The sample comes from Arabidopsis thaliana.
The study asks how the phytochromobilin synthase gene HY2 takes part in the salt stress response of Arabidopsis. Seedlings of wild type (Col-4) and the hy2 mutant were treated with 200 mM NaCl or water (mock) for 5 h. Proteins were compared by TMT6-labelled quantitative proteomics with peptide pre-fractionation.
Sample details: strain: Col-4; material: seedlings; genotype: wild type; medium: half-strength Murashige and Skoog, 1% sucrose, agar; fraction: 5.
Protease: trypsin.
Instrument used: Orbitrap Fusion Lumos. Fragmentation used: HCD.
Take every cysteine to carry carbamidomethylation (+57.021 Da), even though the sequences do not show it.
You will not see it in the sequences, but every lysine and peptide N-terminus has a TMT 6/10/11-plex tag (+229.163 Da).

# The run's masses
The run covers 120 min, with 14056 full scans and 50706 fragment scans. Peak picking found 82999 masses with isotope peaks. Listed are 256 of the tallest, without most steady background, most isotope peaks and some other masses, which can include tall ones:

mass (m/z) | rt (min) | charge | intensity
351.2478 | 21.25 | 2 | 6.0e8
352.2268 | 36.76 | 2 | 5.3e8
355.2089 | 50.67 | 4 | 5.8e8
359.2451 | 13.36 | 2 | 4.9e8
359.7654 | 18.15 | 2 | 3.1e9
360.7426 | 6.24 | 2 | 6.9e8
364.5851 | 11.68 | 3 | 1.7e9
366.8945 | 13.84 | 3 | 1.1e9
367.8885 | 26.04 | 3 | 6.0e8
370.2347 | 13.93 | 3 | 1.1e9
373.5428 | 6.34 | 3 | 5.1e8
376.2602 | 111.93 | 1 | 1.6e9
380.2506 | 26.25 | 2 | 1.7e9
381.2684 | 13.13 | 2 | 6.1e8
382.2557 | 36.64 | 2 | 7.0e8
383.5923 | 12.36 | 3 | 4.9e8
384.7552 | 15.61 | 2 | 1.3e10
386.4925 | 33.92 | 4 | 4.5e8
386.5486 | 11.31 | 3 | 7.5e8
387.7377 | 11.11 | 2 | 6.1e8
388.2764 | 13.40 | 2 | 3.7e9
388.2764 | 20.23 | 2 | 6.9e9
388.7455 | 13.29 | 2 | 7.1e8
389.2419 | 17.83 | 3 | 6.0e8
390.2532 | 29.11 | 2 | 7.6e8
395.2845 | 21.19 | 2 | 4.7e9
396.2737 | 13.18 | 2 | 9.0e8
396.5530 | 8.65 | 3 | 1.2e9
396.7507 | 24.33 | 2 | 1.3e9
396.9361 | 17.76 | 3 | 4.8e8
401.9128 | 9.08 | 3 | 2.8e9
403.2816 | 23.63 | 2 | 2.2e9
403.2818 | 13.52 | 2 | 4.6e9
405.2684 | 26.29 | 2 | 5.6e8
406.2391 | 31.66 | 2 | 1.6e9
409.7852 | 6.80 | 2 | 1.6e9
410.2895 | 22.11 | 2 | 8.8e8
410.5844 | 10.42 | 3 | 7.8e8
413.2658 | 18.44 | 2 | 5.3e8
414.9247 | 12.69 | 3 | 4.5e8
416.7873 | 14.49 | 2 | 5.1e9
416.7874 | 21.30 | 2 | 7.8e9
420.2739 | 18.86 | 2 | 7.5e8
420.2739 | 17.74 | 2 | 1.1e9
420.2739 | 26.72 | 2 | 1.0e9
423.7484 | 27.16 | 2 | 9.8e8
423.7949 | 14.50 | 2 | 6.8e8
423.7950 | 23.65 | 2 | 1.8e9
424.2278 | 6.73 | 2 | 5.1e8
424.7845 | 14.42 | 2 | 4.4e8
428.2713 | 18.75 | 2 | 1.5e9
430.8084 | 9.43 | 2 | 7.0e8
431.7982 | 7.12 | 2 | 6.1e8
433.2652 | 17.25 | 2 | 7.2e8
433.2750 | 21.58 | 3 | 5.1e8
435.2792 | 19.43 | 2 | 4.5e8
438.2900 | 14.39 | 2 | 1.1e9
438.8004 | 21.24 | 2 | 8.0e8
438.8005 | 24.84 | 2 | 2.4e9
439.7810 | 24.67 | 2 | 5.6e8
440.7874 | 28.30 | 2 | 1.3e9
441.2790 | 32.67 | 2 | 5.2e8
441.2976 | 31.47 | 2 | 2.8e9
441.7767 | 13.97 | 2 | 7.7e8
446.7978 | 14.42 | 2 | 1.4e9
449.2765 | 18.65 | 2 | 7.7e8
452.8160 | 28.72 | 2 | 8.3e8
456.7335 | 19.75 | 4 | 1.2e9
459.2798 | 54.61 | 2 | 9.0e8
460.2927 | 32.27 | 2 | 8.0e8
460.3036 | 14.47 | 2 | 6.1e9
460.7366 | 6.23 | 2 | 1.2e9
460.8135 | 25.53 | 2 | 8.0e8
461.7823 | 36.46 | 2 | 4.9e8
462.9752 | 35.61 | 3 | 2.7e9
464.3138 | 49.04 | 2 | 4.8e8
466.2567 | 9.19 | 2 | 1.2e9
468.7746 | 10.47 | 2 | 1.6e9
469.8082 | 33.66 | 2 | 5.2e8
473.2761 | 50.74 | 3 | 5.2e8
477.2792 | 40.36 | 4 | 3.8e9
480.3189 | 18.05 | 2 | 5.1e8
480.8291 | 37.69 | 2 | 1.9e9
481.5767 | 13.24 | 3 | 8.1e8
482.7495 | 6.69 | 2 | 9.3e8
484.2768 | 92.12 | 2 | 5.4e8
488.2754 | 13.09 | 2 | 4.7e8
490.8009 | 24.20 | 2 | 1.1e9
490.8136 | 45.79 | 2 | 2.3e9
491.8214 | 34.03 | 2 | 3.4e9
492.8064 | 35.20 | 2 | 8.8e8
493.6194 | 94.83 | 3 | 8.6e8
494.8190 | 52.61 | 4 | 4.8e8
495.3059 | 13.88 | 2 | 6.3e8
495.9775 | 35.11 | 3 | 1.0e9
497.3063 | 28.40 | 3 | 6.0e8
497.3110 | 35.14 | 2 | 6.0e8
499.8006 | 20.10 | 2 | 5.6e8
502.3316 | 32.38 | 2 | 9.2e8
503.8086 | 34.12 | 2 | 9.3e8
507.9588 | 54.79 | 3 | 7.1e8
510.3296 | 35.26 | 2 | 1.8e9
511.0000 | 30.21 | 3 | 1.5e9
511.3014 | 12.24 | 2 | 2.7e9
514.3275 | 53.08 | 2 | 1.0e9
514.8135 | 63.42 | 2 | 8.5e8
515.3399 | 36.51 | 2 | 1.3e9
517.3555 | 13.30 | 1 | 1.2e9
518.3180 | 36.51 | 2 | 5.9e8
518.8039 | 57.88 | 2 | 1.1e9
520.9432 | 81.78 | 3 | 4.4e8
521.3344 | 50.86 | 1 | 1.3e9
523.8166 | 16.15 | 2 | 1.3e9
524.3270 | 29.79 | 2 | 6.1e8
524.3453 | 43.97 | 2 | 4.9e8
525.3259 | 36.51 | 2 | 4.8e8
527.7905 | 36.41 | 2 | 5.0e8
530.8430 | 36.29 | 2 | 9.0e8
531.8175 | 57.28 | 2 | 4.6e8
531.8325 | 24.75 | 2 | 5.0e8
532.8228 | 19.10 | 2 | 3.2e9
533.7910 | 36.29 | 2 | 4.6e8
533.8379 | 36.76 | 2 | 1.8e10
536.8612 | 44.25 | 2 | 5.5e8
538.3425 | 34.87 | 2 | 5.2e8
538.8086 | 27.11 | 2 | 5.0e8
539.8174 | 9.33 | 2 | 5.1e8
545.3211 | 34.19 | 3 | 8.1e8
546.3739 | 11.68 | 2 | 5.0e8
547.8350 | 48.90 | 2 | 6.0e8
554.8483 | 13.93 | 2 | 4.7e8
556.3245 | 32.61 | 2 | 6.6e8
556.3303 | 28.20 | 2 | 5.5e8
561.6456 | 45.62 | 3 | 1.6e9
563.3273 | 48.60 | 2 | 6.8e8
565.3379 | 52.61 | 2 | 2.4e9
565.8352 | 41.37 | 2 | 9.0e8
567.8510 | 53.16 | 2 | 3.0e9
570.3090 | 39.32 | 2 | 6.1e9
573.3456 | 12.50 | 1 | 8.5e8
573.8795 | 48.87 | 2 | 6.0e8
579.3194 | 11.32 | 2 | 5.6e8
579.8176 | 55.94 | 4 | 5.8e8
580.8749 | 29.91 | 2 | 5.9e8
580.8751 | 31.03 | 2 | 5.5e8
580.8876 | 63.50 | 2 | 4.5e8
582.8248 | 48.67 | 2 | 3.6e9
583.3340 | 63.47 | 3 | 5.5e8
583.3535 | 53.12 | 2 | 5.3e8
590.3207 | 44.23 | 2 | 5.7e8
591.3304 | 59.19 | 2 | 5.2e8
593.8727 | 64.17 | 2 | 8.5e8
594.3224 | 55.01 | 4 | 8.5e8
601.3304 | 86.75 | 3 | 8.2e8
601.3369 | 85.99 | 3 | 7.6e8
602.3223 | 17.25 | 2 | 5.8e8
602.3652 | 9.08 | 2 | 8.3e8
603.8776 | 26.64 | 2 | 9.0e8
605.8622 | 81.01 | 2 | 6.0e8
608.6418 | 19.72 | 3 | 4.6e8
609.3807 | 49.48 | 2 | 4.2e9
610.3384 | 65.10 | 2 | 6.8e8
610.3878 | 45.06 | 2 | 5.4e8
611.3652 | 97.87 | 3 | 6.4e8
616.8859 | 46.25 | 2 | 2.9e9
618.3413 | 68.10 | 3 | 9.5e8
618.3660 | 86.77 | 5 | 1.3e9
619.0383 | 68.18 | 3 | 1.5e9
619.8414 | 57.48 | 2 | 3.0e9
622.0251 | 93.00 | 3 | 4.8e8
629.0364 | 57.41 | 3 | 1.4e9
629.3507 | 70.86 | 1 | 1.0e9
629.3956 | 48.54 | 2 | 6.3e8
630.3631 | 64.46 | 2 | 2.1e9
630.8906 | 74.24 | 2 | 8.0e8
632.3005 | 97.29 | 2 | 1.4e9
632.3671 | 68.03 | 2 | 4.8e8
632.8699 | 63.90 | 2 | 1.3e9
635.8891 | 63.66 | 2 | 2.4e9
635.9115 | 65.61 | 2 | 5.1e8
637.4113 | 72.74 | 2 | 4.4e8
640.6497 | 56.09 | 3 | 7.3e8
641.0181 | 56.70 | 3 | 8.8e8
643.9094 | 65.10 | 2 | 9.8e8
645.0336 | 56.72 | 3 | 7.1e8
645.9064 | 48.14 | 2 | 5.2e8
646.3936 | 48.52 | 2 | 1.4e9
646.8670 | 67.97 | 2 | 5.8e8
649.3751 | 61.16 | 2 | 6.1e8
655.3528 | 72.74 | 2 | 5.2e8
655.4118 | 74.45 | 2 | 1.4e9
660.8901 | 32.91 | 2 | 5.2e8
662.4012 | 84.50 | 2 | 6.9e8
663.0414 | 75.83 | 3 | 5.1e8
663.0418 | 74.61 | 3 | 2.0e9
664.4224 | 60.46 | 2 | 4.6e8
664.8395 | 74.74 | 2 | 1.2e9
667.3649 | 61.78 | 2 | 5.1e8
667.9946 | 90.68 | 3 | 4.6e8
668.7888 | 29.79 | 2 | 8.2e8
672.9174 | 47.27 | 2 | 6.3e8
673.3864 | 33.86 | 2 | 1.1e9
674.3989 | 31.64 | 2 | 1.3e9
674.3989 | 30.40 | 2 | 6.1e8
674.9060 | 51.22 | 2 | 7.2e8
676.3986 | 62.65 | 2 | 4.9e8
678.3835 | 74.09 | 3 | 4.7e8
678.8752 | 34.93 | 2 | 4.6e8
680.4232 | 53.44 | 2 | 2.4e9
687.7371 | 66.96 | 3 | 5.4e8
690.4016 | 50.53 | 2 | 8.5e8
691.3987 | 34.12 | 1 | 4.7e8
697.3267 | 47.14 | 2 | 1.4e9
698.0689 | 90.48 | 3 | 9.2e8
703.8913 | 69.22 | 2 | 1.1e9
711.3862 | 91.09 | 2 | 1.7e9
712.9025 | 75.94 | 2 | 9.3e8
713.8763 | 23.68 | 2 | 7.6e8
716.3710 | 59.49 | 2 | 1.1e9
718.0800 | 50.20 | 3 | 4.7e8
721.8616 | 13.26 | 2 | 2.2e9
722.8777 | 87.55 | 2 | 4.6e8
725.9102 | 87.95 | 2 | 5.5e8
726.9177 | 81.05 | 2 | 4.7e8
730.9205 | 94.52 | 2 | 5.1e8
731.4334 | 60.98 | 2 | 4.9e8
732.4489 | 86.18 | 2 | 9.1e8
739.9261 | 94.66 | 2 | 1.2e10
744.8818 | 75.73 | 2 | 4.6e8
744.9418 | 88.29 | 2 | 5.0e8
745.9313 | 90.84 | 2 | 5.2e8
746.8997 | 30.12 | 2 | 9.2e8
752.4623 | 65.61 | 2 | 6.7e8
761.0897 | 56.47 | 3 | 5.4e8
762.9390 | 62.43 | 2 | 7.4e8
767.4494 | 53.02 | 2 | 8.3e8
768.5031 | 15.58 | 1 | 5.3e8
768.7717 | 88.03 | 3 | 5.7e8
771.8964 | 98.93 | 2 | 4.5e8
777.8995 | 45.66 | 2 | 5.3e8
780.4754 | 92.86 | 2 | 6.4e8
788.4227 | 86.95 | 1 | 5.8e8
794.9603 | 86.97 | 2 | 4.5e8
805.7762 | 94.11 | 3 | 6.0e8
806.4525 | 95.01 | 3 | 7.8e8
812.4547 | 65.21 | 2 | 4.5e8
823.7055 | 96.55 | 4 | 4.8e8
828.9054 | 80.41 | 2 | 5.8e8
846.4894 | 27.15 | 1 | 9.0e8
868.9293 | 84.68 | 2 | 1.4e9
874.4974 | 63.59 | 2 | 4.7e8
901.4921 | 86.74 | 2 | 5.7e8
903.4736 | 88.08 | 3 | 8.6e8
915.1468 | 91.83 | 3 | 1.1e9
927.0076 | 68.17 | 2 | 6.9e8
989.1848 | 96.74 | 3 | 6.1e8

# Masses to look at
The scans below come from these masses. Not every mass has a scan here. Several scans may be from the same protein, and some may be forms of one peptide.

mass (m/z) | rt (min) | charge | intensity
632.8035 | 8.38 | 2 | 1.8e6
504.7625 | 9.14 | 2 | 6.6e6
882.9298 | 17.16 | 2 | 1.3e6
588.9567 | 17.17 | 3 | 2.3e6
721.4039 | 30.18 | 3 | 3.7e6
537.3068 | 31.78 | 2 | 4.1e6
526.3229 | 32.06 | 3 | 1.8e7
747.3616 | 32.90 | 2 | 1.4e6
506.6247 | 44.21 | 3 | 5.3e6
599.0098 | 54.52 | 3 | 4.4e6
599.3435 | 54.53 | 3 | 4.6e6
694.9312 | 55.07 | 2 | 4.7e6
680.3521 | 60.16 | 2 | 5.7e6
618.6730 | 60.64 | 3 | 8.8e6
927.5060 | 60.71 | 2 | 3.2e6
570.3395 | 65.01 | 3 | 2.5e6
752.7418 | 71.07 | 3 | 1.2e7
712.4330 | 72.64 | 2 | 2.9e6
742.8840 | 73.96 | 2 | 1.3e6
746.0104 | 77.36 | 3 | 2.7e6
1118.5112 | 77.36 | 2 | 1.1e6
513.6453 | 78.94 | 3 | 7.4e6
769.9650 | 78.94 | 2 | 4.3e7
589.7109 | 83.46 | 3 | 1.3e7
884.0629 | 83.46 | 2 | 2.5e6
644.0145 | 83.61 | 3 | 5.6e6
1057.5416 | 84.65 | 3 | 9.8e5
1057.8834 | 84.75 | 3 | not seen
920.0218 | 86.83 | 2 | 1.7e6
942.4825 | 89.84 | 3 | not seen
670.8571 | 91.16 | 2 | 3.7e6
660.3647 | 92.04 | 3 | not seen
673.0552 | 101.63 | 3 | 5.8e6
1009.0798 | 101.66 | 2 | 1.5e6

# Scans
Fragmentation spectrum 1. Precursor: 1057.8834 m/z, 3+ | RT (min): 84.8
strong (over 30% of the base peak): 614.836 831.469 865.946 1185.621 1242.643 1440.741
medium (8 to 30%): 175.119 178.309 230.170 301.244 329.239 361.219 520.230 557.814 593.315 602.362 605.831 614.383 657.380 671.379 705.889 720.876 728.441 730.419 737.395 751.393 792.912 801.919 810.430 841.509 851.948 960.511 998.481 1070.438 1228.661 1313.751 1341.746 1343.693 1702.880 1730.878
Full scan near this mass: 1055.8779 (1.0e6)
Matched peaks: {"175.119": "y1 +R", "361.219": "y3 +VS", "602.362": "y5 +QI", "730.419": "y6 +Q", "831.469": "y7 +T", "960.511": "y8 +E", "1185.621": "y10 +PQ", "593.315": "y10(2+)", "1242.643": "y11 +G", "1343.693": "y12 +T", "1440.741": "y13 +P", "720.876": "y13(2+)", "614.383": "b3 +RLD", "841.509": "b5 +NI", "557.814": "b7(2+) +WS", "1228.661": "b8 +N", "614.836": "b8(2+)", "1341.746": "b9 +I", "671.379": "b9(2+)", "751.393": "b10(2+) +C", "801.919": "b11(2+) +T", "1730.878": "b12 +Q", "865.946": "b12(2+)", "605.831": "b8-H2O(2+)", "792.912": "b11-H2O(2+)", "1313.751": "a9", "1702.880": "a12", "230.170": "intact tag"}
Match: RLDNIWSNICTQPTGPQETQQIVSR via the M+1 peak
Assignment confidence: very strong
Alternative assignments: nothing close

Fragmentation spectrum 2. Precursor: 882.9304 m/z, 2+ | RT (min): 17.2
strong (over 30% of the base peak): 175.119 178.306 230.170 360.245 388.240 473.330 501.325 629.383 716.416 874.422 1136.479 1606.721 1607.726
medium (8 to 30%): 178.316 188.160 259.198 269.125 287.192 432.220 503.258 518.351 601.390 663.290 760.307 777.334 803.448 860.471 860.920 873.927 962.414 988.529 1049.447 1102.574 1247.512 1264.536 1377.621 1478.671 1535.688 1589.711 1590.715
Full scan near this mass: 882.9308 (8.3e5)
Matched peaks: {"175.119": "y1 +R", "432.220": "y4 +GAE", "503.258": "y5 +A", "663.290": "y6 +C", "777.334": "y7 +N", "962.414": "y9 +GQ", "1049.447": "y10 +S", "1136.479": "y11 +S", "1264.536": "y12 +Q", "1377.621": "y13 +L", "1478.671": "y14 +T", "287.192": "b1 +G", "388.240": "b2 +T", "501.325": "b3 +L", "629.383": "b4 +Q", "716.416": "b5 +S", "803.448": "b6 +S", "860.471": "b7 +G", "988.529": "b8 +Q", "1102.574": "b9 +N", "760.307": "y7-NH3", "1247.512": "y12-NH3", "259.198": "a1", "360.245": "a2", "473.330": "a3", "601.390": "a4", "873.927": "parent-H2O(2+)", "874.422": "parent-NH3(2+)", "230.170": "intact tag"}
Match: GTLQSSGQNCAGAER
Assignment confidence: very strong
Alternative assignments: nothing close

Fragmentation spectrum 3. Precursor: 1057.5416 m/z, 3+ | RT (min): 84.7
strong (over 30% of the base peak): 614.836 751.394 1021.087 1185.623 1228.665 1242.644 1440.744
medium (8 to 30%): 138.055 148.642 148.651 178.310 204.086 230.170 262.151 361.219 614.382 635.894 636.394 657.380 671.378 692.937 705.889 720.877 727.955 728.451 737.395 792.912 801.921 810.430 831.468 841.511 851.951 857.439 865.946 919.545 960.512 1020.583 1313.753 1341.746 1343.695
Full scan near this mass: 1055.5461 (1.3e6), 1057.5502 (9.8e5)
Matched peaks: {"262.151": "y2 +SR", "361.219": "y3 +V", "831.468": "y7", "960.512": "y8 +E", "1185.623": "y10 +PQ", "1242.644": "y11 +G", "1343.695": "y12 +T", "1440.744": "y13 +P", "720.877": "y13(2+)", "614.382": "b3 +RLD", "841.511": "b5 +NI", "1228.665": "b8 +WSN", "614.836": "b8(2+)", "1341.746": "b9 +I", "671.378": "b9(2+)", "751.394": "b10(2+) +C", "801.921": "b11(2+) +T", "865.946": "b12(2+) +Q", "792.912": "b11-H2O(2+)", "857.439": "b12-NH3(2+)", "1313.753": "a9", "230.170": "intact tag"}
Match: RLDNIWSNICTQPTGPQETQQIVSR
Assignment confidence: strong
Alternative assignments: nothing close

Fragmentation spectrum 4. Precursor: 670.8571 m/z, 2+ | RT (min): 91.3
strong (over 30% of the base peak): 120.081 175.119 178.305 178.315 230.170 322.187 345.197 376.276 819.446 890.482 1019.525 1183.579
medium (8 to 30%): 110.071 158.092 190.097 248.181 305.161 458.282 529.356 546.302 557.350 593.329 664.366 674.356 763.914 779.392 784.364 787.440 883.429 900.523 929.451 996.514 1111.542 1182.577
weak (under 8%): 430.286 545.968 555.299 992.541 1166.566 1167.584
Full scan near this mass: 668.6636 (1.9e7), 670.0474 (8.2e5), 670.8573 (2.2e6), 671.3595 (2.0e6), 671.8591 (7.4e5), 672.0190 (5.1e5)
Matched peaks: {"175.119": "y1 +R", "322.187": "y2 +F", "784.364": "y6", "883.429": "y7 +V", "996.514": "y8 +L", "345.197": "b1 +D", "458.282": "b2 +L", "557.350": "b3 +V", "819.446": "b5 +DF", "890.482": "b6 +A", "1019.525": "b7 +E", "158.092": "y1-NH3", "305.161": "y2-NH3", "430.286": "a2", "529.356": "a3", "120.081": "immonium F", "230.170": "intact tag"}
Match: DLVDFAEFR
Assignment confidence: very strong
Alternative assignments: nothing close

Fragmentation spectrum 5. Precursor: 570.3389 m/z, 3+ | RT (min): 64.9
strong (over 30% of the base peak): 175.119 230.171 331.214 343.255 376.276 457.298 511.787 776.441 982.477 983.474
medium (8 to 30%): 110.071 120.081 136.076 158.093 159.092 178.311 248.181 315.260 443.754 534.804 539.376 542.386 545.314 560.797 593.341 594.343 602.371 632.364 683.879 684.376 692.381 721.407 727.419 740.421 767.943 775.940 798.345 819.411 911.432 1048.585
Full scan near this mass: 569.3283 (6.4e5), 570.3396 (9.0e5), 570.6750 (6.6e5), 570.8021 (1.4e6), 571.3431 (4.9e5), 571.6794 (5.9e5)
Matched peaks: {"175.119": "y1 +R", "331.214": "y3(2+) +KE", "776.441": "y4 +D", "683.879": "y9(2+)", "343.255": "b1 +I", "721.407": "b4 +YQS", "1048.585": "b7 +VID", "767.943": "b9(2+) +KE", "158.093": "y1-NH3", "593.341": "y8-H2O(2+)", "315.260": "a1", "136.076": "immonium Y", "230.171": "intact tag", "684.376": "y9(2+)+i"}
Match: IYQSVIDKER
Assignment confidence: moderate
Alternative assignments: IYQSVLDKER, very weak
The sequence fits with Ile and with Leu.

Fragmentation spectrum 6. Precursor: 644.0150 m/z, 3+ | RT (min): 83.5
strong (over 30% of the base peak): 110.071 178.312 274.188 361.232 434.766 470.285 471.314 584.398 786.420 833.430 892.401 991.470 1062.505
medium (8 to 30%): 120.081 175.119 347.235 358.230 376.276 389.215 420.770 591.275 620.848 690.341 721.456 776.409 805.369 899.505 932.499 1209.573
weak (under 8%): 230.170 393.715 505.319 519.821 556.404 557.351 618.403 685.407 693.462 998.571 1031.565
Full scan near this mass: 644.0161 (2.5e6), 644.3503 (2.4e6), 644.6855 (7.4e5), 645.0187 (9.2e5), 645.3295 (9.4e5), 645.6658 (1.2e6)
Matched peaks: {"175.119": "y1 +R", "274.188": "y2 +V", "389.215": "y3 +D", "591.275": "y5 +SD", "690.341": "y6 +V", "805.369": "y7 +D", "892.401": "y8 +S", "991.470": "y9 +V", "1062.505": "y10 +A", "1209.573": "y11 +F", "358.230": "b1 +Q", "471.314": "b2 +L", "584.398": "b3 +L", "721.456": "b4 +H", "361.232": "b4(2+)", "434.766": "b5(2+) +F", "470.285": "b6(2+) +A", "519.821": "b7(2+) +V", "620.848": "b9(2+) +SD", "556.404": "a3", "693.462": "a4", "110.071": "immonium H", "120.081": "immonium F", "230.170": "intact tag"}
Match: QLLHFAVSDVSDDVR
Assignment confidence: very strong
Alternative assignments: nothing close

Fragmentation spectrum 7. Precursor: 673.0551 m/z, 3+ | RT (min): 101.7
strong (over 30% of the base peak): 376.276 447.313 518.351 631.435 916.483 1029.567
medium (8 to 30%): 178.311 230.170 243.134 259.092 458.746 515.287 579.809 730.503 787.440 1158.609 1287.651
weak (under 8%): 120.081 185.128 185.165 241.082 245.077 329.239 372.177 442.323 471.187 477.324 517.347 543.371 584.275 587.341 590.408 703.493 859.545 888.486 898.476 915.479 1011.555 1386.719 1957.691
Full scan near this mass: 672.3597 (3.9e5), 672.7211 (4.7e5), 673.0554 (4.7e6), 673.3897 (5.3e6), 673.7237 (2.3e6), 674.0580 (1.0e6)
Matched peaks: {"376.276": "y1 +K", "447.313": "y2 +A", "518.351": "y3 +A", "631.435": "y4 +I", "730.503": "y5 +V", "859.545": "y6 +E", "329.239": "b1 +V", "442.323": "b2 +L", "543.371": "b3 +T", "787.440": "b5 +ED", "916.483": "b6 +E", "1029.567": "b7 +I", "1158.609": "b8 +E", "1287.651": "b9 +E", "1386.719": "b10 +V", "898.476": "b6-H2O", "1011.555": "b7-H2O", "888.486": "a6", "185.128": "internal-IA", "241.082": "internal-EE-H2O", "243.134": "internal-EI", "245.077": "internal-ED", "259.092": "internal-EE", "372.177": "internal-EIE", "230.170": "intact tag"}
Match: VLTEDEIEEVIAAK
Assignment confidence: very strong
Alternative assignments: nothing close

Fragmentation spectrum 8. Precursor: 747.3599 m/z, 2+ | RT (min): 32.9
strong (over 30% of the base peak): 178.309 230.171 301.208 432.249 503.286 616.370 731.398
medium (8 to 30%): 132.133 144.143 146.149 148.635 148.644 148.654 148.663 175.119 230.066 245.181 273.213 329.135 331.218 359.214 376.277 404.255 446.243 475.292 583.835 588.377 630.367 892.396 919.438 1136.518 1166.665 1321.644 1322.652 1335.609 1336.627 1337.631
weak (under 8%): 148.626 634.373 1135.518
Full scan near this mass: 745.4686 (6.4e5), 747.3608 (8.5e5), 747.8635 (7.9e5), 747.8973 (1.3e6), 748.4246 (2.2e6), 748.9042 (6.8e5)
Matched peaks: {"175.119": "y1 +R", "1135.518": "y10", "359.214": "b1 +E", "892.396": "b6", "331.218": "a1", "230.171": "intact tag", "1136.518": "y10+i"}
Match: EMEGESLEANR
Assignment confidence: moderate
Alternative assignments: nothing close

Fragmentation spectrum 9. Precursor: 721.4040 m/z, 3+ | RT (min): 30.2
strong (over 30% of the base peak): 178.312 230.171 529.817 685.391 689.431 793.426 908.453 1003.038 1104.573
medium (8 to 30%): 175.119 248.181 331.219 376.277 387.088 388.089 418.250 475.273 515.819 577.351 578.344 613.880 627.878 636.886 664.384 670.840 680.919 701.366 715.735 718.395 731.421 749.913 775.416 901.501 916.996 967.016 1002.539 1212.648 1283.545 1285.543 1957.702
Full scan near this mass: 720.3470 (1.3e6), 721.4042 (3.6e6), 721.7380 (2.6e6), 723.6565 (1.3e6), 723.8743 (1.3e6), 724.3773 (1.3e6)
Matched peaks: {"376.277": "y1 +K", "577.351": "y4 +GSG", "664.384": "y5 +S", "793.426": "y6 +E", "908.453": "y7 +N[Deamidated]", "1104.573": "y9 +PV", "731.421": "y10(2+) +K", "331.219": "b1 +T", "418.250": "b2 +S", "475.273": "b3 +G", "701.366": "b5 +PE", "529.817": "b6(2+) +K", "578.344": "b7(2+) +P", "627.878": "b8(2+) +V", "685.391": "b9(2+) +N[Deamidated]", "749.913": "b10(2+) +E", "775.416": "y6-H2O", "230.171": "intact tag"}
Match: TSGPEKPVN[Deamidated]ESGSGK
Assignment confidence: very strong
Alternative assignments: nothing close

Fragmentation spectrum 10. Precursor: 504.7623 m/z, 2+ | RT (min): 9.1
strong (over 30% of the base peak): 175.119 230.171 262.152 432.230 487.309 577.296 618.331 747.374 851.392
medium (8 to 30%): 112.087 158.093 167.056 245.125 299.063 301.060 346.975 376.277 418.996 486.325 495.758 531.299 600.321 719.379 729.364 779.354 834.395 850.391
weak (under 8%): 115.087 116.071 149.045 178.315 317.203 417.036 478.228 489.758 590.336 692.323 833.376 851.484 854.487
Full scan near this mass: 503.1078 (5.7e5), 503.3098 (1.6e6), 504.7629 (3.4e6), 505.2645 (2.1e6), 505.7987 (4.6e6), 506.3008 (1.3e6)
Matched peaks: {"175.119": "y1 +R", "262.152": "y2 +S", "478.228": "y4 +SE", "577.296": "y5 +V", "692.323": "y6 +D", "317.203": "b1 +S", "432.230": "b2 +D", "531.299": "b3 +V", "618.331": "b4 +S", "747.374": "b5 +E", "158.093": "y1-NH3", "245.125": "y2-NH3", "600.321": "b4-H2O", "729.364": "b5-H2O", "590.336": "a4", "719.379": "a5", "495.758": "parent-H2O(2+)", "112.087": "immonium R-NH3", "230.171": "intact tag"}
Match: SDVSESR
Assignment confidence: very strong
Alternative assignments: nothing close

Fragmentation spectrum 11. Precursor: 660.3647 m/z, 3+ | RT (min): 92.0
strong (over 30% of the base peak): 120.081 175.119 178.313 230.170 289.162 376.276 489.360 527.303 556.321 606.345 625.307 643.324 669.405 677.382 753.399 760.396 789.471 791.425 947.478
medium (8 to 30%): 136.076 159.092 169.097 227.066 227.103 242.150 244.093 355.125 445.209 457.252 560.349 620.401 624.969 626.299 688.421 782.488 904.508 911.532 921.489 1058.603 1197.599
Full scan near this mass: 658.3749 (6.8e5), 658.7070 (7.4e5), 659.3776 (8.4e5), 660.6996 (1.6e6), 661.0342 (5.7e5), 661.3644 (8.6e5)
Matched peaks: {"175.119": "y1 +R", "457.252": "y4 +NPA", "556.321": "y5 +V", "669.405": "y6 +L", "782.488": "y7 +I", "911.532": "y8 +E", "1058.603": "y9 +F", "791.425": "y14(2+)", "527.303": "b3 +APE", "753.399": "b5 +PE", "921.489": "b7 +PA", "1197.599": "b9 +FE", "606.345": "b4-H2O", "169.097": "internal-PA", "227.103": "internal-PE", "445.209": "internal-EPAF", "120.081": "immonium F", "230.170": "intact tag"}
Match: APEPEPAFEILVNPAR
Assignment confidence: very strong
Alternative assignments: nothing close

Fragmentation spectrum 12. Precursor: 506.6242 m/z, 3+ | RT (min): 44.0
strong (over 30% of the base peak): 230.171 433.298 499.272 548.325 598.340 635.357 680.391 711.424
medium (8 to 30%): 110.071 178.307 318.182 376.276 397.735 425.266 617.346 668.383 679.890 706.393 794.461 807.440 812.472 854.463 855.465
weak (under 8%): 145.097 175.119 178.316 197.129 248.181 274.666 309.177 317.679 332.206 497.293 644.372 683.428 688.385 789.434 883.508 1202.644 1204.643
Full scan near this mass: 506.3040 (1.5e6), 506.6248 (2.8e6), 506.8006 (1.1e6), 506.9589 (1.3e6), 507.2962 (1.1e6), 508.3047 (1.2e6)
Matched peaks: no assignments
Match: no reliable match

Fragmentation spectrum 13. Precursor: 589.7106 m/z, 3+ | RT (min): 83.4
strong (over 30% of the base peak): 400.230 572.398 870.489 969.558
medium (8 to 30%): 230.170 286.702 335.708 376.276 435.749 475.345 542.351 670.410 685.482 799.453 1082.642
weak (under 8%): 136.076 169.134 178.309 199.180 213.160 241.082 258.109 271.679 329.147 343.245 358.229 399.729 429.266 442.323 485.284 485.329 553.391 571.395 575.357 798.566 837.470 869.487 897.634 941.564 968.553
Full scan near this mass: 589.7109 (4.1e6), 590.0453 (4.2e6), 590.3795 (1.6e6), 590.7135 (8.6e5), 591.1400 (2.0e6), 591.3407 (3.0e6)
Matched peaks: {"376.276": "y1 +K", "475.345": "y2 +V", "572.398": "y3 +P", "286.702": "y3(2+)", "685.482": "y4 +L", "343.245": "y4(2+)", "798.566": "y5 +I", "897.634": "y6 +V", "358.229": "b1 +Q", "429.266": "b2 +A", "542.351": "b3 +L", "670.410": "b4 +Q", "799.453": "b5 +E", "870.489": "b6 +A", "969.558": "b7 +V", "1082.642": "b8 +I", "941.564": "a7", "213.160": "internal-VI", "258.109": "internal-QE", "329.147": "internal-QEA", "230.170": "intact tag"}
Match: QALQEAVILPVK
Assignment confidence: very strong
Alternative assignments: nothing close

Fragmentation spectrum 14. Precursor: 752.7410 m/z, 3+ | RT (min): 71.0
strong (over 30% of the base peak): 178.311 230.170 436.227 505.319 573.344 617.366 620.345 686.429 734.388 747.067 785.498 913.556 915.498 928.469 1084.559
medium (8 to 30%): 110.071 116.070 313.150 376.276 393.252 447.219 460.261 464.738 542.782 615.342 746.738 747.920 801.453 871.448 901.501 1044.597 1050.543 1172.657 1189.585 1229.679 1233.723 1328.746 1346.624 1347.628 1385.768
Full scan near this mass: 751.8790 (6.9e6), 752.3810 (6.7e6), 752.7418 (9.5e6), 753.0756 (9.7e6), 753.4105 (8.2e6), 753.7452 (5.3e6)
Matched peaks: {"376.276": "y1 +K", "505.319": "y2 +E", "620.345": "y3 +D", "734.388": "y4 +N", "871.448": "y5 +H", "436.227": "y5(2+)", "928.469": "y6 +G", "464.738": "y6(2+)", "1084.559": "y8 +GV", "542.782": "y8(2+)", "460.261": "b2 +TE", "573.344": "b3 +L", "686.429": "b4 +L", "785.498": "b5 +V", "913.556": "b6 +Q", "1044.597": "b7 +M", "1172.657": "b8 +Q", "1229.679": "b9 +G", "1328.746": "b10 +V", "1385.768": "b11 +G", "746.738": "parent-H2O(3+)", "747.067": "parent-NH3(3+)", "110.071": "immonium H", "230.170": "intact tag"}
Match: TELLVQMQGVGHNDEK
Assignment confidence: very strong
Alternative assignments: nothing close

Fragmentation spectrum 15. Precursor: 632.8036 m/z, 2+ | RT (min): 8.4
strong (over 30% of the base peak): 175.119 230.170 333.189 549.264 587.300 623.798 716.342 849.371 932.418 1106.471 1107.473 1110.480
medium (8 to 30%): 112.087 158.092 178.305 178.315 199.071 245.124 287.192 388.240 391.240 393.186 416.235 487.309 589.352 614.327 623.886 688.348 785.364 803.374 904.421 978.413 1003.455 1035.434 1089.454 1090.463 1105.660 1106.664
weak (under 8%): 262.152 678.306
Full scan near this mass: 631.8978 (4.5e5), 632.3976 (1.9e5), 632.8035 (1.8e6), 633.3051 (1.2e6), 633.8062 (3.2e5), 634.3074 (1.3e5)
Matched peaks: {"175.119": "y1 +R", "262.152": "y2 +S", "333.189": "y3 +A", "549.264": "y5 +SE", "678.306": "y6 +E", "849.371": "y8 +GN", "978.413": "y9 +E", "287.192": "b1 +G", "416.235": "b2 +E", "587.300": "b4 +GN", "716.342": "b5 +E", "803.374": "b6 +S", "932.418": "b7 +E", "1003.455": "b8 +A", "158.092": "y1-NH3", "245.124": "y2-NH3", "785.364": "b6-H2O", "388.240": "a2", "688.348": "a5", "904.421": "a7", "623.798": "parent-H2O(2+)", "112.087": "immonium R-NH3", "230.170": "intact tag"}
Match: GEGNESEASR
Assignment confidence: very strong
Alternative assignments: nothing close

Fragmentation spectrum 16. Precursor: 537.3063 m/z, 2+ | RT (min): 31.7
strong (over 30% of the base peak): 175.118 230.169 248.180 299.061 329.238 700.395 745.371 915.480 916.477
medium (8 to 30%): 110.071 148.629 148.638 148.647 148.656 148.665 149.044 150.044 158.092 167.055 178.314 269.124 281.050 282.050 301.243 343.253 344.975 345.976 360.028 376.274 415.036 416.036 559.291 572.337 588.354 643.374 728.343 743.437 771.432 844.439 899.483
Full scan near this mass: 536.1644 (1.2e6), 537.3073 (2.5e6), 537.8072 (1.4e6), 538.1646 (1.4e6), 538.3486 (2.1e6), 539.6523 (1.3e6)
Matched peaks: {"175.118": "y1 +R", "559.291": "y6", "745.371": "y7 +W", "329.238": "b1 +V", "572.337": "b3 +WG", "643.374": "b4 +A", "700.395": "b5 +G", "771.432": "b6 +A", "899.483": "b7 +Q", "158.092": "y1-NH3", "728.343": "y7-NH3", "301.243": "a1", "743.437": "a6", "230.169": "intact tag"}
Match: VWGAGAQR
Assignment confidence: very strong
Alternative assignments: nothing close

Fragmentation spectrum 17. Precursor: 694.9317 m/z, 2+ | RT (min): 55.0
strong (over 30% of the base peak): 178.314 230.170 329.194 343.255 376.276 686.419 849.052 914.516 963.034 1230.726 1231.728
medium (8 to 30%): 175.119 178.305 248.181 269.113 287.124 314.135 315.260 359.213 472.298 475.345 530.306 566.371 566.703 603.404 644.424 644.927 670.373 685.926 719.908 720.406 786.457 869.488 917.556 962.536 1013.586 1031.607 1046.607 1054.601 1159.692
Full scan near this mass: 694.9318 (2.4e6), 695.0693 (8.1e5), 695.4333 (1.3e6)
Matched peaks: {"376.276": "y1 +K", "475.345": "y2 +V", "603.404": "y3 +Q", "917.556": "y6 +NSL", "1046.607": "y7 +E", "343.255": "b1 +I", "472.298": "b2 +E", "786.457": "b5 +NSL", "914.516": "b6 +Q", "1013.586": "b7 +V", "315.260": "a1", "685.926": "parent-H2O(2+)", "686.419": "parent-NH3(2+)", "230.170": "intact tag"}
Match: IENSLQVK
Assignment confidence: very strong
Alternative assignments: nothing close

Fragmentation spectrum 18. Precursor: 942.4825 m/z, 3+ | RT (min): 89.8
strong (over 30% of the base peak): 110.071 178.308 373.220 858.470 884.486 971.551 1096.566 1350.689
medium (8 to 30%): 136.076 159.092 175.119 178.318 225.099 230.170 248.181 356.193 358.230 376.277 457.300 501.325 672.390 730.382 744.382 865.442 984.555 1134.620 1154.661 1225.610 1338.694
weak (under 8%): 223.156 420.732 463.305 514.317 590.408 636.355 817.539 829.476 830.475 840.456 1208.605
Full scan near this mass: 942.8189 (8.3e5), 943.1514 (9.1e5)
Matched peaks: {"175.119": "y1 +R", "373.220": "y3 +PT", "884.486": "y8", "1096.566": "y10 +PD", "1225.610": "y11 +E", "1338.694": "y12 +I", "358.230": "b1 +Q", "457.300": "b2 +V", "514.317": "b3 +G", "672.390": "b5 +GT", "858.470": "b6 +W", "971.551": "b7 +I", "1134.620": "b8 +Y", "1350.689": "b10 +TD", "744.382": "b11(2+) +H", "865.442": "b13(2+) +IE", "356.193": "y3-NH3", "840.456": "b6-H2O", "830.475": "a6", "110.071": "immonium H", "136.076": "immonium Y", "159.092": "immonium W", "230.170": "intact tag"}
Match: QVGGTWIYTDHIEPDPLSVDPTR
Assignment confidence: very strong
Alternative assignments: nothing close

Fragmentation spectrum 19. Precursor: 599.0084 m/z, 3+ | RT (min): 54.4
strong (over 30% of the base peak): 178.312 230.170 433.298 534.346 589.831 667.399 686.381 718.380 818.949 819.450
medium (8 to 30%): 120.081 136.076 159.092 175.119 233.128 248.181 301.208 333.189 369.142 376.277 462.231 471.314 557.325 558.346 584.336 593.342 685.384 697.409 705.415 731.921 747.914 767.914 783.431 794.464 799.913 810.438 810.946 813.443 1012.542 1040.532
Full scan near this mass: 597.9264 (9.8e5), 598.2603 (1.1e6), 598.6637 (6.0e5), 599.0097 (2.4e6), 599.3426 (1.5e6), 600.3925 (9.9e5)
Matched peaks: {"175.119": "y1 +R", "333.189": "y3 +TG", "462.231": "y4 +E", "747.914": "y12(2+)", "301.208": "b1 +A", "471.314": "b3 +GL", "558.346": "b4 +S", "705.415": "b5 +F", "667.399": "b9(2+)", "731.921": "b10(2+) +E", "120.081": "immonium F", "230.170": "intact tag"}
Match: AGLSFVGKDETGR
Assignment confidence: very strong
Alternative assignments: nothing close

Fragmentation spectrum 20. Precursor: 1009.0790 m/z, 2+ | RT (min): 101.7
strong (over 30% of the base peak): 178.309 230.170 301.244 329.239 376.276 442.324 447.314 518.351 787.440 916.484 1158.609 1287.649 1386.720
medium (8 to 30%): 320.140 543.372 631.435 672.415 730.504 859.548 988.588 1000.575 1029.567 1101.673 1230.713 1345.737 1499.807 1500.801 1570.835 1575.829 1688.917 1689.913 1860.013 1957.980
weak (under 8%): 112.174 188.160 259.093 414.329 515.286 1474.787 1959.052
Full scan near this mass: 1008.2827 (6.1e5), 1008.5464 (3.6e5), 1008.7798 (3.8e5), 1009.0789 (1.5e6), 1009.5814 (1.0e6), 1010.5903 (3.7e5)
The same neutral mass as scan 7, at another charge and at about the same time. Recurring here: that scan's b9, b10, y1, y2, y3, y4, y5 and y6.
Matched peaks: {"376.276": "y1 +K", "447.314": "y2 +A", "518.351": "y3 +A", "631.435": "y4 +I", "730.504": "y5 +V", "859.548": "y6 +E", "988.588": "y7 +E", "1101.673": "y8 +I", "1230.713": "y9 +E", "1345.737": "y10 +D", "1474.787": "y11 +E", "1575.829": "y12 +T", "1688.917": "y13 +L", "329.239": "b1 +V", "442.324": "b2 +L", "543.372": "b3 +T", "672.415": "b4 +E", "787.440": "b5 +D", "916.484": "b6 +E", "1029.567": "b7 +I", "1158.609": "b8 +E", "1287.649": "b9 +E", "1386.720": "b10 +V", "1499.807": "b11 +I", "1570.835": "b12 +A", "301.244": "a1", "414.329": "a2", "259.093": "internal-EE", "230.170": "intact tag", "1500.801": "b11+i", "1689.913": "y13+i"}
Match: VLTEDEIEEVIAAK
Assignment confidence: very strong
Alternative assignments: nothing close

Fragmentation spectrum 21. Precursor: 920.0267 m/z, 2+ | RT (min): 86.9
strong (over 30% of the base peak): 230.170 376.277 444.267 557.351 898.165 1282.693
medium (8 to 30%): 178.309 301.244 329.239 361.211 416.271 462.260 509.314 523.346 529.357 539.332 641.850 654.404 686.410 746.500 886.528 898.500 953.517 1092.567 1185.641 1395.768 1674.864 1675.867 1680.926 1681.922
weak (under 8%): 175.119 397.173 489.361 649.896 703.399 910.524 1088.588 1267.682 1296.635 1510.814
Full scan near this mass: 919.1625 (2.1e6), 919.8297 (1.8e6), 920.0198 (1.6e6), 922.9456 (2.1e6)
Matched peaks: {"376.277": "y1 +K", "523.346": "y2 +F", "686.410": "y3 +Y", "886.528": "y5 +SI", "1088.588": "y7 +SD", "1185.641": "y8 +P", "1282.693": "y9 +P", "641.850": "y9(2+)", "1395.768": "y10 +L", "1510.814": "y11 +D", "329.239": "b1 +V", "444.267": "b2 +D", "557.351": "b3 +L", "654.404": "b4 +P", "953.517": "b7 +PSD", "301.244": "a1", "416.271": "a2", "529.357": "a3", "397.173": "internal-PPSD", "230.170": "intact tag"}
Match: VDLPPSDSIYFK
Assignment confidence: strong
Alternative assignments: nothing close

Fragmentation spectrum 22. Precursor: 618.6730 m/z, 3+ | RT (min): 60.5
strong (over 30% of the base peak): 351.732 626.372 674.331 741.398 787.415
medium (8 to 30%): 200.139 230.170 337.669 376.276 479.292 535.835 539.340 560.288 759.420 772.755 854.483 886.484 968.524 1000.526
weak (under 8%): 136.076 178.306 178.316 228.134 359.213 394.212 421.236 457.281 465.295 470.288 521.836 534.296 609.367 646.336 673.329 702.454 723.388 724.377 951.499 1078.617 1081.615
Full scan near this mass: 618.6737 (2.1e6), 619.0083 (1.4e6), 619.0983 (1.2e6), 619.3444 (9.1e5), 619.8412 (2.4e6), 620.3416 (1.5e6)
Matched peaks: {"376.276": "y1 +K", "539.340": "y2 +Y", "626.372": "y3 +S", "741.398": "y4 +N[Deamidated]", "854.483": "y5 +I", "968.524": "y6 +N", "534.296": "y7(2+) +V", "359.213": "b1 +E", "560.288": "b3 +SN", "674.331": "b4 +N", "787.415": "b5 +L", "886.484": "b6 +V", "1000.526": "b7 +N", "723.388": "y4-H2O", "724.377": "y4-NH3", "951.499": "y6-NH3", "646.336": "a4", "759.420": "a5", "200.139": "internal-NL-CO", "228.134": "internal-NL", "136.076": "immonium Y", "230.170": "intact tag"}
Match: ESNNLVNIN[Deamidated]SYK
Assignment confidence: very strong
Alternative assignments: nothing close

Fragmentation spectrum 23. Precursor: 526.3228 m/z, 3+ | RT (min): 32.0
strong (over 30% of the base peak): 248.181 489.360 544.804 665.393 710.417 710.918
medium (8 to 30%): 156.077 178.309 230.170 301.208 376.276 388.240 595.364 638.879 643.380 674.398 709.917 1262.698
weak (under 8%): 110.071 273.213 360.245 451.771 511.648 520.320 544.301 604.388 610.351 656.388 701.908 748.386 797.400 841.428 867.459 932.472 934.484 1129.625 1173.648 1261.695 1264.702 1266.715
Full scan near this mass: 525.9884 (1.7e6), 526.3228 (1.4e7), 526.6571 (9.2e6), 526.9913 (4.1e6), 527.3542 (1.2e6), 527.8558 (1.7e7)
Matched peaks: no assignments
Match: unidentified

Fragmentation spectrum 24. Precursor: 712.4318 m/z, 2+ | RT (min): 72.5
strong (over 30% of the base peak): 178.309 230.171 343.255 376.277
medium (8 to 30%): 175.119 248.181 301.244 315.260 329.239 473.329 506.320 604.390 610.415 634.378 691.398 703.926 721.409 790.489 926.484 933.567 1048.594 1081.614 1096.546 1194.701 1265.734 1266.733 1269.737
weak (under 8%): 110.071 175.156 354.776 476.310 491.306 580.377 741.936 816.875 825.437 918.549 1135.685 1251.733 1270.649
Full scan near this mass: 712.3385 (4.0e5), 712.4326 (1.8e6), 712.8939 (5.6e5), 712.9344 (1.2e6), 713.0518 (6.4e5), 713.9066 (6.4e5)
Matched peaks: {"376.277": "y1 +K", "491.306": "y2 +D", "604.390": "y3 +I", "790.489": "y5 +SV", "918.549": "y6 +Q", "1081.614": "y7 +Y", "343.255": "b1 +I", "506.320": "b2 +Y", "634.378": "b3 +Q", "721.409": "b4 +S", "933.567": "b6 +VI", "1048.594": "b7 +D", "315.260": "a1", "703.926": "parent-NH3(2+)", "230.171": "intact tag"}
Match: IYQSVIDK
Assignment confidence: moderate
Alternative assignments: IYQSVLDK, very weak
The sequence fits with Ile and with Leu.

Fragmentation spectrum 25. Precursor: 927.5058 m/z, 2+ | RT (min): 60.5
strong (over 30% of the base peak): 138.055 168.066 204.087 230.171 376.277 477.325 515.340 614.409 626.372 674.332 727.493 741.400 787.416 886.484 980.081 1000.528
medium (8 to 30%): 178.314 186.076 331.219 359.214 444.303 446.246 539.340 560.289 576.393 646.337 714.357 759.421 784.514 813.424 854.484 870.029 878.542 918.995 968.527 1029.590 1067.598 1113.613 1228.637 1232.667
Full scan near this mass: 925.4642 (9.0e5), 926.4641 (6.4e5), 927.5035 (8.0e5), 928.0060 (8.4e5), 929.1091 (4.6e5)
The same neutral mass as scan 22, at another charge and at about the same time. The peaks in common include scan 22's b6, b7, y1, y2, y3, y4, y5 and y6.
Matched peaks: {"376.277": "y1 +K", "539.340": "y2 +Y", "626.372": "y3 +S", "741.400": "y4 +N[Deamidated]", "854.484": "y5 +I", "968.527": "y6 +N", "1067.598": "y7 +V", "359.214": "b1 +E", "446.246": "b2 +S", "560.289": "b3 +N", "674.332": "b4 +N", "787.416": "b5 +L", "886.484": "b6 +V", "1000.528": "b7 +N", "1113.613": "b8 +I", "1228.637": "b9 +N[Deamidated]", "331.219": "a1", "646.337": "a4", "759.421": "a5", "918.995": "parent-NH3(2+)", "230.171": "intact tag"}
Match: ESNNLVNIN[Deamidated]SYK
Assignment confidence: very strong
Alternative assignments: nothing close

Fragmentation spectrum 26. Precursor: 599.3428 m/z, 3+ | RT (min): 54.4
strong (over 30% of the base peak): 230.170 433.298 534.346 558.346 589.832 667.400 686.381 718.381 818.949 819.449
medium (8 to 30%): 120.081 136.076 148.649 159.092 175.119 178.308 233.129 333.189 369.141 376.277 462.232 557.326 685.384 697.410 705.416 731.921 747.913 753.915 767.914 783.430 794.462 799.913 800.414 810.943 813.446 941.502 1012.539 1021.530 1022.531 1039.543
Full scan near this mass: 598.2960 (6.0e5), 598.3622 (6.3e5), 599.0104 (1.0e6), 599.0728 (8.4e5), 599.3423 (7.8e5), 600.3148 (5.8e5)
Matched peaks: {"175.119": "y1 +R", "333.189": "y3 +TG", "462.232": "y4 +E", "747.913": "y12(2+)", "558.346": "b4", "705.416": "b5 +F", "667.400": "b9(2+)", "731.921": "b10(2+) +E", "120.081": "immonium F", "230.170": "intact tag"}
Match: AGLSFVGKDETGR via the M+1 peak
Assignment confidence: very strong
Alternative assignments: nothing close

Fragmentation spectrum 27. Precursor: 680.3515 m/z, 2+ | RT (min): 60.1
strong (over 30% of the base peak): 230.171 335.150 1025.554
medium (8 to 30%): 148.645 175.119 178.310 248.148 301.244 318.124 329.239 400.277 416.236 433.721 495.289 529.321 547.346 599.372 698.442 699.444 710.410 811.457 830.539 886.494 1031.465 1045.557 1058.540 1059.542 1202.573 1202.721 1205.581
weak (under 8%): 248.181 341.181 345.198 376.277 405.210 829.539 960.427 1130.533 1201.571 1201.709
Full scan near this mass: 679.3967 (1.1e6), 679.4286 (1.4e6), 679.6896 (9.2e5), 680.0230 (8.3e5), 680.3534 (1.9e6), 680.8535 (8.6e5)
Matched peaks: {"175.119": "y1 +R", "335.150": "y2 +C", "960.427": "y7", "1031.465": "y8 +A", "329.239": "b1 +V", "400.277": "b2 +A", "547.346": "b3 +F", "710.410": "b4 +Y", "811.457": "b5 +T", "1025.554": "b7 +VD", "318.124": "y2-NH3", "301.244": "a1", "230.171": "intact tag"}
Match: VAFYTVDCR
Assignment confidence: very strong
Alternative assignments: nothing close

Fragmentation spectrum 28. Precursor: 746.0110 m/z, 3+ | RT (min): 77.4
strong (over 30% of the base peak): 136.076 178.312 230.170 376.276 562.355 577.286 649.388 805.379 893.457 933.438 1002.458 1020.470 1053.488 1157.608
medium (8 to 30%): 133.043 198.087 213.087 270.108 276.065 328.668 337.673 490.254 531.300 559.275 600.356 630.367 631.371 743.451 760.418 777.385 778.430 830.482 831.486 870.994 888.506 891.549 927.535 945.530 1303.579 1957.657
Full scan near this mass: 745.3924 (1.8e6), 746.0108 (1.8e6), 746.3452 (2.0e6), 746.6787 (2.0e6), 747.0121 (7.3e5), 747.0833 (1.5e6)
Matched peaks: {"376.276": "y1 +K", "562.355": "y2 +W", "649.388": "y3 +S", "778.430": "y4 +E", "893.457": "y5 +D", "1053.488": "y6 +C", "1303.579": "y8 +SY", "490.254": "b2 +EM", "577.286": "b3 +S", "805.379": "b5 +PM", "933.438": "b6 +Q", "1020.470": "b7 +S", "631.371": "y3-H2O", "760.418": "y4-H2O", "559.275": "b3-H2O", "1002.458": "b7-H2O", "777.385": "a5", "276.065": "internal-CD", "133.043": "immonium C(cam)", "136.076": "immonium Y", "230.170": "intact tag"}
Match: EMSPMQSYCDESWK
Assignment confidence: very strong
Alternative assignments: nothing close

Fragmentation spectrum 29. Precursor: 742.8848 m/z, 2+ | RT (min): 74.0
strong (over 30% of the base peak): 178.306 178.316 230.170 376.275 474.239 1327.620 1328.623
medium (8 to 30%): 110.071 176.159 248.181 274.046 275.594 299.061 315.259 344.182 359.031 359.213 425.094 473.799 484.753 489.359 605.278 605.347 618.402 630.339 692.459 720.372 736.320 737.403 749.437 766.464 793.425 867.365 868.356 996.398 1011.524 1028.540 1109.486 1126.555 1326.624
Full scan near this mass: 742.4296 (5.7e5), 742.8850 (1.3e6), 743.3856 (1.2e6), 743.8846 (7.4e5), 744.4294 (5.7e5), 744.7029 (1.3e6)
Matched peaks: {"376.275": "y1 +K", "489.359": "y2 +I", "618.402": "y3 +E", "749.437": "y4 +M", "1011.524": "y6 +MM", "1126.555": "y7 +D", "359.213": "b1 +E", "474.239": "b2 +D", "605.278": "b3 +M", "736.320": "b4 +M", "867.365": "b5 +M", "996.398": "b6 +E", "1109.486": "b7 +I", "230.170": "intact tag"}
Match: EDMMMEIK
Assignment confidence: very strong
Alternative assignments: nothing close

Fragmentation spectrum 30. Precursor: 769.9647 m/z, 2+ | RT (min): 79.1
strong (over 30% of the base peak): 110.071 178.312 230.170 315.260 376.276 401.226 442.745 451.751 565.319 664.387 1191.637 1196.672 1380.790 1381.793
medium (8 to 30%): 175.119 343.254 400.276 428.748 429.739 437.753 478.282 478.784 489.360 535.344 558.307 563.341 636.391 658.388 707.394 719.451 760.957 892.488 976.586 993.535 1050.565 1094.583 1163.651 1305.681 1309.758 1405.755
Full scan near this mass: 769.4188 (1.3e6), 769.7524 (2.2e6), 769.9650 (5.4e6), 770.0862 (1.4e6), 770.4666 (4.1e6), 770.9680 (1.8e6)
Matched peaks: {"376.276": "y1 +K", "489.360": "y2 +L", "719.451": "y4 +TE", "976.586": "y7 +GSI", "1196.672": "y9 +GY", "343.254": "b1 +I", "400.276": "b2 +G", "563.341": "b3 +Y", "707.394": "b5 +GS", "1050.565": "b8 +ITE", "1163.651": "b9 +L", "315.260": "a1", "535.344": "a3", "760.957": "parent-H2O(2+)", "230.170": "intact tag"}
Match: IGYGSITELK
Assignment confidence: very strong
Alternative assignments: nothing close
Probably mixed in: ATYVHTVNPTTSFGAELIR, charge 3, m/z 769.42; its peaks: y1 175.119, b3 565.319, y6 658.388, b4 664.387, y8 892.488, y9 993.535, y10 1094.583, y11 1191.637, y12 1305.681

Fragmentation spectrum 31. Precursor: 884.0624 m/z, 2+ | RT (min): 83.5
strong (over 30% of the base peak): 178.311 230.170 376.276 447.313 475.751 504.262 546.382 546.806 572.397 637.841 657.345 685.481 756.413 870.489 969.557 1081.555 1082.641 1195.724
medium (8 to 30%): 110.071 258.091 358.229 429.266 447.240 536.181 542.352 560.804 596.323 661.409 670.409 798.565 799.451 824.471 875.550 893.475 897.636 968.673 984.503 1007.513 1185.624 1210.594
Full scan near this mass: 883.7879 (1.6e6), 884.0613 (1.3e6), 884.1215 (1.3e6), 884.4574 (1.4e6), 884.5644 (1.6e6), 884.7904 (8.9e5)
The same neutral mass as scan 13, in a different charge state and at about the same time. Shared peaks include scan 13's b6, b7, b8, y1, y3, y4, y5 and y6.
Matched peaks: {"376.276": "y1 +K", "572.397": "y3 +PV", "685.481": "y4 +L", "798.565": "y5 +I", "897.636": "y6 +V", "968.673": "y7 +A", "358.229": "b1 +Q", "429.266": "b2 +A", "542.352": "b3 +L", "670.409": "b4 +Q", "799.451": "b5 +E", "870.489": "b6 +A", "969.557": "b7 +V", "1082.641": "b8 +I", "1195.724": "b9 +L", "875.550": "parent-NH3(2+)", "230.170": "intact tag"}
Match: QALQEAVILPVK
Assignment confidence: very strong
Alternative assignments: nothing close
Probably mixed in: YTYVHGGIATFEPCYDVAK, charge 3, m/z 883.79; its peaks: y2 447.313, y3 546.382, b3 657.345, y4 661.409, b4 756.413, y5 824.471, b5 893.475, y6 984.503, b7 1007.513, y7 1081.555, y8 1210.594

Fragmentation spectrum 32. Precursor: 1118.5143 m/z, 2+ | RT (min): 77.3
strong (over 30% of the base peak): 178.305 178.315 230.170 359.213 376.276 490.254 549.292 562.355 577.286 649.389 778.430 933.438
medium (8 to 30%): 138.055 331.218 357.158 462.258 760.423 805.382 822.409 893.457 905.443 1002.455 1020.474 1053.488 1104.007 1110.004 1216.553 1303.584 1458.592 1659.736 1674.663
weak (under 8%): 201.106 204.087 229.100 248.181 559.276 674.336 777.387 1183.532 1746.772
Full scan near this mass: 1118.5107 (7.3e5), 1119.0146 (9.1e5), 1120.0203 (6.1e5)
The same neutral mass as scan 28, at another charge and at about the same time. The peaks in common include scan 28's b7, y1, y2, y3, y4, y5, y6 and y8.
Matched peaks: {"376.276": "y1 +K", "562.355": "y2 +W", "649.389": "y3 +S", "778.430": "y4 +E", "893.457": "y5 +D", "1053.488": "y6 +C", "1216.553": "y7 +Y", "1303.584": "y8 +S", "1659.736": "y11 +PMQ", "1746.772": "y12 +S", "359.213": "b1 +E", "490.254": "b2 +M", "577.286": "b3 +S", "674.336": "b4 +P", "805.382": "b5 +M", "933.438": "b6 +Q", "1020.474": "b7 +S", "1183.532": "b8 +Y", "1458.592": "b10 +CD", "1674.663": "b12 +ES", "760.423": "y4-H2O", "559.276": "b3-H2O", "1002.455": "b7-H2O", "331.218": "a1", "462.258": "a2", "549.292": "a3", "777.387": "a5", "905.443": "a6", "1110.004": "parent-NH3(2+)", "201.106": "internal-PM-CO", "229.100": "internal-PM", "357.158": "internal-PMQ", "230.170": "intact tag"}
Match: EMSPMQSYCDESWK
Assignment confidence: very strong
Alternative assignments: nothing close

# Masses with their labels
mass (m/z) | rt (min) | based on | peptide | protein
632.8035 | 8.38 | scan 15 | GEGNESEASR | SKD1
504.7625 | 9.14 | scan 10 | SDVSESR | At1g62600
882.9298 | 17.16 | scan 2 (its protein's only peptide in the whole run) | GTLQSSGQNCAGAER | ALDH22A1 (rests on one peptide)
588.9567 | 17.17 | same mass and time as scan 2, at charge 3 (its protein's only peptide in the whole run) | GTLQSSGQNCAGAER | ALDH22A1 (rests on one peptide)
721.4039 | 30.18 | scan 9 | TSGPEKPVN[Deamidated]ESGSGK | RPN2A
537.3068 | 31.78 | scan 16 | VWGAGAQR | SAE1B-1
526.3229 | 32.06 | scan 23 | no label | -
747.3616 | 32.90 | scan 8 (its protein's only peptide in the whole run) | EMEGESLEANR (uncertain) | At1g80270, if the peptide is right (rests on one peptide)
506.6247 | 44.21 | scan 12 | no label | -
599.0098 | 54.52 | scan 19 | AGLSFVGKDETGR | CTP synthase (A0A5S9XBQ0)
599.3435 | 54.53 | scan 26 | AGLSFVGKDETGR via the M+1 peak | CTP synthase (A0A5S9XBQ0)
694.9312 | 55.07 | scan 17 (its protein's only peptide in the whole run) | IENSLQVK | At1g43560 (rests on one peptide)
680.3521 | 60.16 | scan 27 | VAFYTVDCR | SAE1B-1 (or a close relative)
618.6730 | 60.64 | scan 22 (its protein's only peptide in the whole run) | ESNNLVNIN[Deamidated]SYK | RPL28C (rests on one peptide)
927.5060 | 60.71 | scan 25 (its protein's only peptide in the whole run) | ESNNLVNIN[Deamidated]SYK | RPL28C (rests on one peptide)
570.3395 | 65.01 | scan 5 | IYQSVIDKER (I or L uncertain) | CTP synthase (A0A5S9XBQ0)
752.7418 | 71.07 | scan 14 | TELLVQMQGVGHNDEK | SKD1
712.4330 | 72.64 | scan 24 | IYQSVIDK (I or L uncertain) | CTP synthase (A0A5S9XBQ0)
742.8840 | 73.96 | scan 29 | EDMMMEIK | At1g62600
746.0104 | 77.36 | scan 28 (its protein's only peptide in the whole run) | EMSPMQSYCDESWK | CTL1 (rests on one peptide)
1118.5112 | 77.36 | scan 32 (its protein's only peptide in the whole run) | EMSPMQSYCDESWK | CTL1 (rests on one peptide)
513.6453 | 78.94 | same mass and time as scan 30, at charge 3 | IGYGSITELK | hypothetical protein (A0A7G2F8W7)
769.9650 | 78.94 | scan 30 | IGYGSITELK | hypothetical protein (A0A7G2F8W7)
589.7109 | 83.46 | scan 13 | QALQEAVILPVK | SKD1
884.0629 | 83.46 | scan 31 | QALQEAVILPVK | SKD1
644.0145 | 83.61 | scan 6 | QLLHFAVSDVSDDVR | RPN2A (or a close relative)
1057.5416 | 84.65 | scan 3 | RLDNIWSNICTQPTGPQETQQIVSR | LCYB
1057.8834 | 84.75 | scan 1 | RLDNIWSNICTQPTGPQETQQIVSR via the M+1 peak | LCYB
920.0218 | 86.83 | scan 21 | VDLPPSDSIYFK | hypothetical protein (A0A7G2F8W7)
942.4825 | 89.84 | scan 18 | QVGGTWIYTDHIEPDPLSVDPTR | At1g62600 (or a close relative)
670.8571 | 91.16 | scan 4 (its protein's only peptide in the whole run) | DLVDFAEFR | PSA3 (rests on one peptide)
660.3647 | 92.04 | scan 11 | APEPEPAFEILVNPAR | RPN2A
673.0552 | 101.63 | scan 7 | VLTEDEIEEVIAAK | LCYB
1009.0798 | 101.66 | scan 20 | VLTEDEIEEVIAAK | LCYB

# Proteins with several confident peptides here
- Scans 1, 3, 7 and 20: 2 peptides of Lycopene beta/epsilon cyclase protein (LCYB, Q0WVA1). These scans cover residues 70-94 and 166-179 of its 585 residues.
- Scans 5, 19, 24 and 26: 3 peptides of CTP synthase (C24_LOCUS12424, A0A5S9XBQ0). These scans cover residues 106-115 and 506-518 of its 604 residues.
- Scans 6, 9 and 11: 3 peptides of 26S proteasome non-ATPase regulatory subunit 1 homolog A (RPN2A, O48844). These scans cover residues 611-625, 866-880 and 904-919 of its 1004 residues. 1 of the peptides could also come from a close relative.
- Scans 10, 18 and 29: 3 peptides of Flavin-containing monooxygenase FMO GS-OX-like 4 (At1g62600, Q94BV5). These scans cover residues 44-66, 97-103 and 363-370 of its 452 residues. 1 of the peptides could also come from a close relative.
- Scans 13, 14, 15 and 31: 3 peptides of Protein SUPPRESSOR OF K(+) TRANSPORT GROWTH DEFECT 1 (SKD1, Q9ZNT0). These scans cover residues 142-153, 241-250 and 254-269 of its 435 residues.
- Scans 16 and 27: 2 peptides of SUMO-activating enzyme subunit 1B-1 (SAE1B-1, P0DI12). These scans cover residues 20-27 and 151-159 of its 320 residues. 1 of the peptides could also come from a close relative.
- Scans 21 and 30: 2 peptides of hypothetical protein (AT9943_LOCUS19608, A0A7G2F8W7). These scans cover residues 91-100 and 118-129 of its 810 residues.